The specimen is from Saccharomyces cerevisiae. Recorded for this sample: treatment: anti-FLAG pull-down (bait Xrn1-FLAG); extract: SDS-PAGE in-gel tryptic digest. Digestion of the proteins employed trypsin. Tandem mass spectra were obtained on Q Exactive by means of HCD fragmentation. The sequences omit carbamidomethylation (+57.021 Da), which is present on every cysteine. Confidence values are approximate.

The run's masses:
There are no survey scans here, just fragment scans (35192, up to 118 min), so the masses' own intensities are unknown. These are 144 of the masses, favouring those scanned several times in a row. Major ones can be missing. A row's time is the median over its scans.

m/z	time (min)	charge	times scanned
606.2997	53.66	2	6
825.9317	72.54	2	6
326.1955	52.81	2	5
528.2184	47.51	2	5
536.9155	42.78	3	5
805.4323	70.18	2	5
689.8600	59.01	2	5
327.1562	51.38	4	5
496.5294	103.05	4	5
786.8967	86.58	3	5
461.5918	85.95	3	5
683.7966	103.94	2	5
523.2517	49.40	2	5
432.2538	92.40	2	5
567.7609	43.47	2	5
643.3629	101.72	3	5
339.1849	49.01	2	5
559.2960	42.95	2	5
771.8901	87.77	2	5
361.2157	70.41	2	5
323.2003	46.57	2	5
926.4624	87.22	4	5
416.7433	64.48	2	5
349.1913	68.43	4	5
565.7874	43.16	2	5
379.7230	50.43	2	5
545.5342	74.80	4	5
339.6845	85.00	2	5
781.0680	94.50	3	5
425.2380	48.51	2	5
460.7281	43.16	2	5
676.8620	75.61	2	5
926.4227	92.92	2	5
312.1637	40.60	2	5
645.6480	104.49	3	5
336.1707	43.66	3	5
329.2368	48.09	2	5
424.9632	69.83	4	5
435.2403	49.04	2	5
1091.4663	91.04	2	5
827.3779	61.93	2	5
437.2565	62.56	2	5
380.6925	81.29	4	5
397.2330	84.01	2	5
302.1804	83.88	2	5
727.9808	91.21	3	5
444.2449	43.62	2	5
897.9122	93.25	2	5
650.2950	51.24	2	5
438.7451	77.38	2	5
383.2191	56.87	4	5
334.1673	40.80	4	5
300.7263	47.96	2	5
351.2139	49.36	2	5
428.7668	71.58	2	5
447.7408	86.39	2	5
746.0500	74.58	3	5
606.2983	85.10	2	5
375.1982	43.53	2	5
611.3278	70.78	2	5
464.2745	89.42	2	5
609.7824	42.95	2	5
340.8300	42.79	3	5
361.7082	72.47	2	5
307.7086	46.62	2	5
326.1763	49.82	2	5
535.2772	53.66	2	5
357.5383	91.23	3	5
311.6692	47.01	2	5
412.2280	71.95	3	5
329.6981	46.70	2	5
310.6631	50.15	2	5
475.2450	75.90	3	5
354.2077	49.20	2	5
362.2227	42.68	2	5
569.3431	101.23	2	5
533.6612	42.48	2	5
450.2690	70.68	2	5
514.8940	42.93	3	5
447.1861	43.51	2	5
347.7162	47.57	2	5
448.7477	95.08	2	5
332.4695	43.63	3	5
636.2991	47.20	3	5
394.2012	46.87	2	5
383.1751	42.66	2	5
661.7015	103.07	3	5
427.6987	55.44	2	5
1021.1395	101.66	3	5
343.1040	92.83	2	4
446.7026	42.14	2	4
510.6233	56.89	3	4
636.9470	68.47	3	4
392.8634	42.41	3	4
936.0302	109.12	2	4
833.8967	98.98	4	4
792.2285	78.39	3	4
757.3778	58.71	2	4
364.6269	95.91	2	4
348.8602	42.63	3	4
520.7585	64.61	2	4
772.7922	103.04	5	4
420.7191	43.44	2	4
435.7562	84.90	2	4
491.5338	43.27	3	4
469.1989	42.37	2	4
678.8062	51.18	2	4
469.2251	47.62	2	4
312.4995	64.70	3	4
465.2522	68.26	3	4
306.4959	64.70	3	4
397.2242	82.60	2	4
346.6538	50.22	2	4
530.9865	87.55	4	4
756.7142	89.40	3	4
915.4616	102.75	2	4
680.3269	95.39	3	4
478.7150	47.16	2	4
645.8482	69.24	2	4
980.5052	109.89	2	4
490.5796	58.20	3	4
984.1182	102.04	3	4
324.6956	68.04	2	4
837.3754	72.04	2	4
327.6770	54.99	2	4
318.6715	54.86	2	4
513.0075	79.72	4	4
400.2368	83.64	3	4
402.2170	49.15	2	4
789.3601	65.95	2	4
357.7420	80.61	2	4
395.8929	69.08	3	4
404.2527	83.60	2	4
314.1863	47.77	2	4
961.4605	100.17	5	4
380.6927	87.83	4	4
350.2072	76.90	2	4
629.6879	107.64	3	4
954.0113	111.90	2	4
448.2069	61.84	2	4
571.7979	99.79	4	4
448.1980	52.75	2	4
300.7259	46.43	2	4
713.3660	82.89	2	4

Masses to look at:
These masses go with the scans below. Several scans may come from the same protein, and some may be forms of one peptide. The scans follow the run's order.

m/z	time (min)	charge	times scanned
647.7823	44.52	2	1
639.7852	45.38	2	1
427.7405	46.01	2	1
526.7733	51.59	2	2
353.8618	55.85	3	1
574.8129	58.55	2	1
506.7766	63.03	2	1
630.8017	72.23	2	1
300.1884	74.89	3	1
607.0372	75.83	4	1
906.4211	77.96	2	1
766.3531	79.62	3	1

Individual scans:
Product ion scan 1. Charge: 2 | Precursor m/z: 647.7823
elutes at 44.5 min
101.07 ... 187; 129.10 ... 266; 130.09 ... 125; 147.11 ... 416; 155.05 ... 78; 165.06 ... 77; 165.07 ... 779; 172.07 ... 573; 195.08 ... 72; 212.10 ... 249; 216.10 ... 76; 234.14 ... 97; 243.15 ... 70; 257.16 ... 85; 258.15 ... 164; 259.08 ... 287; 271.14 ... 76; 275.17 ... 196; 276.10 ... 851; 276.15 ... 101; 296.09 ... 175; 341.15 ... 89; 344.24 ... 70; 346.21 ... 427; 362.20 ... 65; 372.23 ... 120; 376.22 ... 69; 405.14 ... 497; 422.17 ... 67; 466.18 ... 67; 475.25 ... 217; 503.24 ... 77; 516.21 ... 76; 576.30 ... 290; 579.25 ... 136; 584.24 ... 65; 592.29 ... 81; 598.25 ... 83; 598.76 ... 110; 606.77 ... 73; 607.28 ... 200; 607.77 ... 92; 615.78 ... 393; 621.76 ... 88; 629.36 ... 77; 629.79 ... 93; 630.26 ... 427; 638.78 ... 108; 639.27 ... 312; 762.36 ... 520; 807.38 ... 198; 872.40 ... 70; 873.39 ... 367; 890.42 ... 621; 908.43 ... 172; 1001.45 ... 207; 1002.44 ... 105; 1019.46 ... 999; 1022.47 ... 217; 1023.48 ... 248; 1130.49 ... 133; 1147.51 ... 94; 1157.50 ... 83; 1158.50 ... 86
Sequence: M(+15.99)QEQDATEAQK
Confidence in the match: very high
Peak annotations:
mz,ion
101.07,imm Q
129.10,y1-H2O
130.09,y1-NH3
147.11,y1
212.10,b2-CH4SO
257.16,y2-H2O
258.15,y2-NH3
259.08,b2-NH3
275.17,y2
276.10,b2
341.15,b3-CH4SO
346.21,y3
405.14,b3
475.25,y4
576.30,y5
615.78,p-CH4SO²⁺
638.78,p-H2O²⁺
639.27,p-NH3²⁺
762.36,y7
873.39,y8-NH3
890.42,y8
1001.45,y9-H2O
1002.44,y9-NH3
1019.46,y9
1130.49,y10-NH3
1147.51,y10
Another precursor seems to contribute: GNVNTSQTEQSK, 2+, precursor 646.81. Ions: b2 172.07, y2 234.14, b3 271.14, y3 362.20, y5 592.29, y7 807.38, y8 908.43, y9 1022.47

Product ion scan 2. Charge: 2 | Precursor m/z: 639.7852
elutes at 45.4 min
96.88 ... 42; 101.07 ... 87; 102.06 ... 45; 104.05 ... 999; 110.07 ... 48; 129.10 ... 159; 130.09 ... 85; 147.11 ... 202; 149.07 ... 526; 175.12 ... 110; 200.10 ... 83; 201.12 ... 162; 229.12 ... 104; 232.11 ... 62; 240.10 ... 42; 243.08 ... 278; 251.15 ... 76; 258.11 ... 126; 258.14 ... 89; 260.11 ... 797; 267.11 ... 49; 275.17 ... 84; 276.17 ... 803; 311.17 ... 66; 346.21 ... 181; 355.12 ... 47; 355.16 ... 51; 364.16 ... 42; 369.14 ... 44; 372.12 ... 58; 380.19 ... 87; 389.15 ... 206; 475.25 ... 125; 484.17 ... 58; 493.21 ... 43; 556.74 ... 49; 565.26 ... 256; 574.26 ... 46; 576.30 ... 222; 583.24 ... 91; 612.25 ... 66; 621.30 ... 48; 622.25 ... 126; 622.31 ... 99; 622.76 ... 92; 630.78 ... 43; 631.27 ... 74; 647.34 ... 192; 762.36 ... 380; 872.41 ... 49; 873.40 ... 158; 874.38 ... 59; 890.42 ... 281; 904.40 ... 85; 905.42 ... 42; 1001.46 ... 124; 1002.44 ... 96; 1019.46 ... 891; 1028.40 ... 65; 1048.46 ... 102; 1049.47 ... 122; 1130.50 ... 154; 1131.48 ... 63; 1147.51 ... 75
Compared with scan 1, this peptide measures about 15.99 Da lighter. Shared peaks include that scan's y1, y2, y3, y4, y5, y7, y8 and y9. Moved by the same mass: that scan's b2 to 260.11, b3 to 389.15.
Sequence: MQEQDATEAQK
Confidence in the match: very high
Peak annotations:
mz,ion
101.07,imm Q
102.06,imm E
104.05,imm M
129.10,y1-H2O
130.09,y1-NH3
147.11,y1
200.10,int. AQ
232.11,a2
240.10,int. QE-H2O
243.08,b2-NH3
258.11,int. QE
258.14,y2-NH3
260.11,b2
275.17,y2
346.21,y3
372.12,b3-NH3
389.15,b3
475.25,y4
565.26,y10-H2O²⁺
574.26,y10²⁺
576.30,y5
630.78,p-H2O²⁺
631.27,p-NH3²⁺
647.34,y6
762.36,y7
872.41,y8-H2O
873.40,y8-NH3
890.42,y8
1001.46,y9-H2O
1002.44,y9-NH3
1019.46,y9
1130.50,y10-NH3

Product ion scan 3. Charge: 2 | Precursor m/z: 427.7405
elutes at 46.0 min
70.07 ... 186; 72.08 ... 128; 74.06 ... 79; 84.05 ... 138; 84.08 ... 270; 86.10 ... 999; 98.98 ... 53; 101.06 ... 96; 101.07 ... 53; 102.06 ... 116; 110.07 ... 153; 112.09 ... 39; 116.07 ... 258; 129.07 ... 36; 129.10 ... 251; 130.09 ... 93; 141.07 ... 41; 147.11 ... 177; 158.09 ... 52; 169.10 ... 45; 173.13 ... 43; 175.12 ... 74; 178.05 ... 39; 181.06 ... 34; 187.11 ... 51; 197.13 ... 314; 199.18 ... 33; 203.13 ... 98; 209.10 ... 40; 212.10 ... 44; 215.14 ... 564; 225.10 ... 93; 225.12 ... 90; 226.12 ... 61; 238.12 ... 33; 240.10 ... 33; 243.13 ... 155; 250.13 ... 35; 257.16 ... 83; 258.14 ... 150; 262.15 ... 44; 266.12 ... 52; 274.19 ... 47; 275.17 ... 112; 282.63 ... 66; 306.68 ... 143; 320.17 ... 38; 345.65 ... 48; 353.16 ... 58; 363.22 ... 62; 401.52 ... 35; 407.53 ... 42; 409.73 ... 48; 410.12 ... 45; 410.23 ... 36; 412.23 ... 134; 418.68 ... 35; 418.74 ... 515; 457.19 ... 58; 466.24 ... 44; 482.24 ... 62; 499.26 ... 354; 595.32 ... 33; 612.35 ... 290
Sequence: ELLSHQK
Confidence in the match: very high
Peak annotations:
mz,ion
84.05,imm E-H2O
84.08,imm K-NH3
86.10,imm L/I
101.07,imm Q
102.06,a1
110.07,imm H
129.10,y1-H2O
130.09,y1-NH3
147.11,y1
215.14,a2
225.10,int. SH
225.12,b2-H2O
243.13,b2
250.13,y4²⁺
257.16,y2-H2O
258.14,y2-NH3
266.12,int. HQ
275.17,y2
306.68,y5²⁺
353.16,int. SHQ
363.22,y6²⁺
412.23,y3
418.74,p-H2O²⁺
466.24,int. LSHQ
482.24,y4-NH3
499.26,y4
595.32,y5-NH3
612.35,y5

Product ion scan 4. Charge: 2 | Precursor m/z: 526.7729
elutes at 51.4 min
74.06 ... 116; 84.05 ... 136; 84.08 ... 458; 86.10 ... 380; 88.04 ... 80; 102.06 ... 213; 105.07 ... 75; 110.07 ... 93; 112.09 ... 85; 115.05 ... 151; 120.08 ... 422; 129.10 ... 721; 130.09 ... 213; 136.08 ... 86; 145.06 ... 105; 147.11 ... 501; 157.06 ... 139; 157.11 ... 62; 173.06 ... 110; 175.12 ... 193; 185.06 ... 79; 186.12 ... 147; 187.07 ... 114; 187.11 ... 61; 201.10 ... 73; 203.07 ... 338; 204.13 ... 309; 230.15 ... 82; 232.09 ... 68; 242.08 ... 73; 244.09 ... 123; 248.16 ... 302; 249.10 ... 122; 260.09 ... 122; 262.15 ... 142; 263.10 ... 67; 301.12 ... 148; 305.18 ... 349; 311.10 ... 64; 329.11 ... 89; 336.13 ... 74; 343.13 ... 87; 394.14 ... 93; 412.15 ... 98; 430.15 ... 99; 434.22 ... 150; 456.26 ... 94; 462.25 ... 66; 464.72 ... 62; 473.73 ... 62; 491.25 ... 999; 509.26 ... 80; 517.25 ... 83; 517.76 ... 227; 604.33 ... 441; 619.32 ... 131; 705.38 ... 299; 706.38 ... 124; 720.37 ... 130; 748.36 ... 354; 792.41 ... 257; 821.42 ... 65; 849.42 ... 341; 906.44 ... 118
Sequence: RGEIYETGK
Confidence in the match: very high
Peak annotations:
mz,ion
74.06,imm T
84.05,imm E-H2O
84.08,imm K-NH3
86.10,imm L/I
102.06,imm E
112.09,imm R-NH3
129.10,y1-H2O
130.09,y1-NH3
136.08,imm Y
147.11,y1
186.12,y2-H2O
187.11,y2-NH3
204.13,y2
305.18,y3
434.22,y4
456.26,b4
517.76,p-H2O²⁺
619.32,b5
720.37,a6
748.36,b6
821.42,y7-H2O
849.42,b7
906.44,b8

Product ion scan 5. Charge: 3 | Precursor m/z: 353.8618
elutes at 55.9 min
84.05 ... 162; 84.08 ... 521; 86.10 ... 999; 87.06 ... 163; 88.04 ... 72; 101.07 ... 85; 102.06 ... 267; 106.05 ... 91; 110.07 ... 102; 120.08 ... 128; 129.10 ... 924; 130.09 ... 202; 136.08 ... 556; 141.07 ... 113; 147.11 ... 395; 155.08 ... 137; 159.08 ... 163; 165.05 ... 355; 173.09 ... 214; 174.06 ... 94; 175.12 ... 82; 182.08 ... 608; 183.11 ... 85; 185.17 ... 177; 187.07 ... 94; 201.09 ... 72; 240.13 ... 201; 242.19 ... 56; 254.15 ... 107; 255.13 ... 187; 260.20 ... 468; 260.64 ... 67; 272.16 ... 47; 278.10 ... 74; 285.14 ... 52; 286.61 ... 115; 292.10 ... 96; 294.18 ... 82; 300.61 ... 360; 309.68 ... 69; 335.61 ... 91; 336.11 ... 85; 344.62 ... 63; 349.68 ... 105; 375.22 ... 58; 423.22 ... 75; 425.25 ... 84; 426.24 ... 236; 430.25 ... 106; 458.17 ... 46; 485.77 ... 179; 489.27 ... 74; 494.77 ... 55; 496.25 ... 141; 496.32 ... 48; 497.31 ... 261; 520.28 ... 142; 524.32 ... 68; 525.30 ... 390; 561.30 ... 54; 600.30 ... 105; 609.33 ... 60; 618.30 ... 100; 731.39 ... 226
Sequence: AEKLENDLK
Confidence in the match: very high
Peak annotations:
mz,ion
84.05,imm E-H2O
84.08,imm K-NH3
86.10,imm L/I
87.06,imm N
88.04,imm D
102.06,imm E
129.10,y1-H2O
130.09,y1-NH3
147.11,y1
173.09,a2
201.09,b2
242.19,y2-H2O
260.20,y2
375.22,y3
430.25,y7²⁺
485.77,y8-H2O²⁺
489.27,y4
494.77,y8²⁺
600.30,y5-H2O
731.39,y6

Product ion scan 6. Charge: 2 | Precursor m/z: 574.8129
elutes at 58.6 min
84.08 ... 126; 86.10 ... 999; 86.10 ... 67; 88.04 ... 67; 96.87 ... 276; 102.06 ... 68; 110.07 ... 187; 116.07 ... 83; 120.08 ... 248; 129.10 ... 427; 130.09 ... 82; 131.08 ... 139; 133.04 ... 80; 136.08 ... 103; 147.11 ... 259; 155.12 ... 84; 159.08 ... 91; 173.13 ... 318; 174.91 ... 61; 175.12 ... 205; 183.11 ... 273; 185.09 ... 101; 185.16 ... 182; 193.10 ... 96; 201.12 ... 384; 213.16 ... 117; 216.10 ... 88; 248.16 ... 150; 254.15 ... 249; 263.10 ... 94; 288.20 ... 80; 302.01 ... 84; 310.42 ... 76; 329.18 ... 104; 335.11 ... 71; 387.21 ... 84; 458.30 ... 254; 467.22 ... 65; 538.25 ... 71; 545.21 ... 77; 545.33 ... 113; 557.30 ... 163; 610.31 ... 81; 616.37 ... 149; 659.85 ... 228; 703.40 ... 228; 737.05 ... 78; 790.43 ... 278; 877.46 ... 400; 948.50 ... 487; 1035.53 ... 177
Sequence: LSASSSASPITK
Confidence in the match: very high
Peak annotations:
mz,ion
84.08,imm K-NH3
86.10,imm L/I
129.10,y1-H2O
130.09,y1-NH3
131.08,int. SA-CO
147.11,y1
159.08,int. SA
173.13,a2
183.11,b2-H2O
185.09,int. SP
201.12,b2
248.16,y2
254.15,b3-H2O
458.30,y4
545.33,y5
616.37,y6
703.40,y7
790.43,y8
877.46,y9
948.50,y10
1035.53,y11

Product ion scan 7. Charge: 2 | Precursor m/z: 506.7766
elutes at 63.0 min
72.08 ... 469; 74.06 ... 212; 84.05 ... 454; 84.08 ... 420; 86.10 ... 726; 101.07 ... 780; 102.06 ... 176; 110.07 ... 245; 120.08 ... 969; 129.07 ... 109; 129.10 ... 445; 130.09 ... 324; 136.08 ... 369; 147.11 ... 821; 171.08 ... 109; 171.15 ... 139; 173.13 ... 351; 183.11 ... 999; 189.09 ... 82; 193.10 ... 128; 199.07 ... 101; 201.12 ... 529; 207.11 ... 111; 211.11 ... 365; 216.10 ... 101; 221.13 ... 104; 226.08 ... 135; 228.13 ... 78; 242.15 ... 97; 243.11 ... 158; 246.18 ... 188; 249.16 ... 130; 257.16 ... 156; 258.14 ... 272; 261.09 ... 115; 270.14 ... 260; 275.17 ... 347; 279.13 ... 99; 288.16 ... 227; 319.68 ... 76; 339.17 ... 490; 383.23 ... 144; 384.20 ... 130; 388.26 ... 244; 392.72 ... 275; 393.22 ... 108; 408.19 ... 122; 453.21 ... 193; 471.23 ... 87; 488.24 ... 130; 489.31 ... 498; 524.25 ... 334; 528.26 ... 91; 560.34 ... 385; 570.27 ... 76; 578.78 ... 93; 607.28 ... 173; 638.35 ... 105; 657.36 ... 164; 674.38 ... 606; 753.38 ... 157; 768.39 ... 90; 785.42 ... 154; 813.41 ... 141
Sequence: (-17.03)-QVQNATLQK
Confidence in the match: very high
Peak annotations:
mz,ion
72.08,imm V
74.06,imm T
84.05,a1
84.08,imm K-NH3
86.10,imm L/I
101.07,imm Q
129.10,y1-H2O
130.09,y1-NH3
147.11,y1
183.11,a2
193.10,b2-H2O
211.11,b2
228.13,int. VQ
242.15,int. LQ
243.11,int. QN
257.16,y2-H2O
258.14,y2-NH3
275.17,y2
339.17,b3
388.26,y3
392.72,y7-H2O²⁺
393.22,y7-NH3²⁺
453.21,b4
489.31,y4
524.25,b5
560.34,y5
607.28,b6-H2O
657.36,y6-NH3
674.38,y6
785.42,y7-NH3

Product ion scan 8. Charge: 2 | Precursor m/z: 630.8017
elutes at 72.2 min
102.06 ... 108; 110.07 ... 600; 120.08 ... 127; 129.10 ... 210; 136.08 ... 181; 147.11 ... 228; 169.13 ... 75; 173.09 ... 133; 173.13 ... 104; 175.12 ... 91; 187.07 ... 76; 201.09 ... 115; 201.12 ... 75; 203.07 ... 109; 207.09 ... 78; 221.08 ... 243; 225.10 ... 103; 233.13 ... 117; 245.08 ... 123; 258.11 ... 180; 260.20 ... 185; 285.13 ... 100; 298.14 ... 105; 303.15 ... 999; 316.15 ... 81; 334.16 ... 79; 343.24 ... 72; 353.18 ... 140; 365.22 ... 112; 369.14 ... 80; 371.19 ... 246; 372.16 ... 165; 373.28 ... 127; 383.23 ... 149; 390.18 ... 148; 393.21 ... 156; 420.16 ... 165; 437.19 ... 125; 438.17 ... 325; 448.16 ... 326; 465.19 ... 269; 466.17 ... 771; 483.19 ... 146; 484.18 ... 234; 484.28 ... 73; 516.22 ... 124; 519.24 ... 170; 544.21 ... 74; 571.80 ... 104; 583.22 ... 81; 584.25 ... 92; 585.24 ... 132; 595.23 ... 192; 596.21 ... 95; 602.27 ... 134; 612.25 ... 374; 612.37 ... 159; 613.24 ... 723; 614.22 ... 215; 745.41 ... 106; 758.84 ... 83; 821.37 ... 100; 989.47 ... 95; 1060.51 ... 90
Sequence: EAADELLDEQK
Confidence in the match: high
Peak annotations:
mz,ion
102.06,a1
129.10,y1-H2O
147.11,y1
173.09,a2
201.09,b2
369.14,b4-H2O
519.24,y4
745.41,y6
989.47,y8
1060.51,y9

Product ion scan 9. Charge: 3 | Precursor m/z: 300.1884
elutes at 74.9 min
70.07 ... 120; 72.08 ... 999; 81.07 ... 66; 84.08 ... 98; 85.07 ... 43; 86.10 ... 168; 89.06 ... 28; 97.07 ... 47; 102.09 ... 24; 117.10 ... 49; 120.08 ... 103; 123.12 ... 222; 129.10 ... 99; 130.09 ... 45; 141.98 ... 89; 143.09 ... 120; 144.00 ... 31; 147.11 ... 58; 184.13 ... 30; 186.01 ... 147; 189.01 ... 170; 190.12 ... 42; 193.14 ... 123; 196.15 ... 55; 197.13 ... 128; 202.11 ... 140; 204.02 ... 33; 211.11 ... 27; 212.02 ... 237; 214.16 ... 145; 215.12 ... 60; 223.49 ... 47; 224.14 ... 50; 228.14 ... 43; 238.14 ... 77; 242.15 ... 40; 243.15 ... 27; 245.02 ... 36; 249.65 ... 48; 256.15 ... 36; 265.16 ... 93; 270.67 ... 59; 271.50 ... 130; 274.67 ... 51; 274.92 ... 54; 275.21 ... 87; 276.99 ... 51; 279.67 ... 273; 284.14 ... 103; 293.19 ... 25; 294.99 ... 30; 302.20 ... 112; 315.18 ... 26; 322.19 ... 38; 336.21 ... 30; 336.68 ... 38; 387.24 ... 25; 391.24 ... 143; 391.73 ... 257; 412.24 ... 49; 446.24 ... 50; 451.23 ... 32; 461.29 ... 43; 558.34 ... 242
Sequence: VQLPWKK
Confidence in the match: very high
Peak annotations:
mz,ion
70.07,imm P
72.08,imm V
84.08,imm K-NH3
86.10,imm L/I
129.10,y1-H2O
130.09,y1-NH3
147.11,y1
211.11,b2-NH3
228.14,b2
275.21,y2
279.67,y4²⁺
336.21,y5²⁺
391.73,y6-NH3²⁺
412.24,int. PWK
461.29,y3
558.34,y4

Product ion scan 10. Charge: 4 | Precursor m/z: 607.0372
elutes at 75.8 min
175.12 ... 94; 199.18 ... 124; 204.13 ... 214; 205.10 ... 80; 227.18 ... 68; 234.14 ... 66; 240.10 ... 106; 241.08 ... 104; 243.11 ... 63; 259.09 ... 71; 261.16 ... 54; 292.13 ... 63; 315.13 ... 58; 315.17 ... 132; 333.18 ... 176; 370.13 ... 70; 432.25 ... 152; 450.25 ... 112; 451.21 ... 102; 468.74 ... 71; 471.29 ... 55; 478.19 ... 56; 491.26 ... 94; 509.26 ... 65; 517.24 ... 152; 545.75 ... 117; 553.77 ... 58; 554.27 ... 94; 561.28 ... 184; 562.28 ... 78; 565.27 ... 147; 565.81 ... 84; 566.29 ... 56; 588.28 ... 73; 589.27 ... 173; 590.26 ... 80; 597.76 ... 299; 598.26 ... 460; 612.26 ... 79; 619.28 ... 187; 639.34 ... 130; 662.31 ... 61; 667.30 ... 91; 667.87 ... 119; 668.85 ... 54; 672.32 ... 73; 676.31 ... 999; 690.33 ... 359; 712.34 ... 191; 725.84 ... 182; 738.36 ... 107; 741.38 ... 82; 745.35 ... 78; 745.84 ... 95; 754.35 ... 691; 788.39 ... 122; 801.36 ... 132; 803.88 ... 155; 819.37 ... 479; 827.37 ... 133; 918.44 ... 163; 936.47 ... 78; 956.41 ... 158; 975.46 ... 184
Sequence: KHNEIDHSEFNVGVEEEVEGK
Confidence in the match: very high
Peak annotations:
mz,ion
204.13,y2
241.08,int. EE-H2O
259.09,int. EE
315.17,y3-H2O
333.18,y3
432.25,y4
451.21,b11³⁺
478.19,int. SEFN
545.75,b9²⁺
561.28,y5
619.28,b10²⁺
667.30,b11-H2O²⁺
672.32,y6-H2O
676.31,b11²⁺
690.33,y6
725.84,b12²⁺
745.35,b13-H2O²⁺
745.84,b13-NH3²⁺
754.35,b13²⁺
801.36,y7-H2O
803.88,b14²⁺
819.37,y7
918.44,y8
975.46,y9

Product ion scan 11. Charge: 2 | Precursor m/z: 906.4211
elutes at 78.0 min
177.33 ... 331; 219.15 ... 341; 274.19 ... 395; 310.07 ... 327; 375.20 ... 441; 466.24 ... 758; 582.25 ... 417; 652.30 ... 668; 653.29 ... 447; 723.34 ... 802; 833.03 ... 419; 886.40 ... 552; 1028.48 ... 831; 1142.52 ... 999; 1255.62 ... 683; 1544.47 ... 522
Sequence: AGNANELNAAYAADGYAR
Confidence in the match: high
Peak annotations:
mz,ion
466.24,y4
652.30,y6
653.29,b7-NH3
723.34,y7
886.40,y8
1028.48,y10
1142.52,y11
1255.62,y12

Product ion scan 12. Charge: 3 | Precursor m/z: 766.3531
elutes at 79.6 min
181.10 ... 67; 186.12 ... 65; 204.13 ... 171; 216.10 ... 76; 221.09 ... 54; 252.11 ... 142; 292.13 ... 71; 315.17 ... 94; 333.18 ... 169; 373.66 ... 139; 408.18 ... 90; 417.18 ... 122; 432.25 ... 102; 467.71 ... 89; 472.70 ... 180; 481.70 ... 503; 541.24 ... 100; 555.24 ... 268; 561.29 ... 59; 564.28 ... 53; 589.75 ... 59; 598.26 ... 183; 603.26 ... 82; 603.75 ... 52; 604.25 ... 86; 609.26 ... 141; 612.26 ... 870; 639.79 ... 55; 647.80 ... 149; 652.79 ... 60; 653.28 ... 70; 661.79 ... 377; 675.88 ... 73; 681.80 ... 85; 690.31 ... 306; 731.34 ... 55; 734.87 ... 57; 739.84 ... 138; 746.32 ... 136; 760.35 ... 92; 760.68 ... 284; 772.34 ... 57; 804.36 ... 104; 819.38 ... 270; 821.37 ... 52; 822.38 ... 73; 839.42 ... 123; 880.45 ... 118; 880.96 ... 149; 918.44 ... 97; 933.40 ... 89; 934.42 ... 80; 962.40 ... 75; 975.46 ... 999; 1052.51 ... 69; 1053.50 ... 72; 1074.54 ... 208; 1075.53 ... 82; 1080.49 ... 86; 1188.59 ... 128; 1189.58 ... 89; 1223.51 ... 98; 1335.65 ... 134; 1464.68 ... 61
Relative to scan 10, this peptide measures about 128.08 Da lighter. Recurring here: that scan's y2, y3, y4, y5, y7, y8 and y9. Moved by the same mass, divided by the ion's charge: that scan's b9²⁺ to 481.70 (b8²⁺ here), b10²⁺ to 555.24 (b9²⁺ here), b11²⁺ to 612.26 (b10²⁺ here), b12²⁺ to 661.79 (b11²⁺ here), b13²⁺ to 690.31 (b12²⁺ here).
Sequence: HNEIDHSEFNVGVEEEVEGK
Confidence in the match: very high
Peak annotations:
mz,ion
186.12,y2-H2O
204.13,y2
252.11,b2
315.17,y3-H2O
333.18,y3
373.66,b6²⁺
408.18,b7-H2O²⁺
417.18,b7²⁺
432.25,y4
472.70,b8-H2O²⁺
481.70,b8²⁺
555.24,b9²⁺
561.29,y5
603.26,b10-H2O²⁺
603.75,b10-NH3²⁺
609.26,b5
612.26,b10²⁺
652.79,b11-H2O²⁺
653.28,b11-NH3²⁺
661.79,b11²⁺
681.80,b12-NH3²⁺
690.31,b12²⁺
739.84,b13²⁺
746.32,b6
760.35,p-H2O³⁺
760.68,p-NH3³⁺
804.36,b14²⁺
819.38,y7
918.44,y8
933.40,b16²⁺
962.40,b8
975.46,y9
1074.54,y10
1080.49,y19²⁺
1223.51,b10
1335.65,y12
1464.68,y13

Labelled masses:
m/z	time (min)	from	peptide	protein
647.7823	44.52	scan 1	M(+15.99)QEQDATEAQK	EBP2
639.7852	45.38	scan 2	MQEQDATEAQK	EBP2
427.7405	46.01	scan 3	ELLSHQK	EBP2
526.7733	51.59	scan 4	RGEIYETGK	OLE1
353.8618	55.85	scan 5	AEKLENDLK	EBP2
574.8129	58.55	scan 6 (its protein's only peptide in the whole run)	LSASSSASPITK	ALR1 (rests on one peptide)
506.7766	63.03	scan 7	(-17.03)-QVQNATLQK	EBP2
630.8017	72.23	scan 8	EAADELLDEQK	APL5
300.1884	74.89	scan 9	VQLPWKK	EBP2
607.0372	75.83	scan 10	KHNEIDHSEFNVGVEEEVEGK	EBP2
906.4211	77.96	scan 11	AGNANELNAAYAADGYAR	PDC1 (or a close relative)
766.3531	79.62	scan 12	HNEIDHSEFNVGVEEEVEGK	EBP2

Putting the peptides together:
- Scans 1, 2, 3, 5, 7, 9, 10 and 12: 7 peptides of rRNA-processing protein EBP2 (EBP2, P36049). These scans cover residues 9-15, 20-28, 91-101, 208-214, 317-325 and 345-365 of its 427 residues.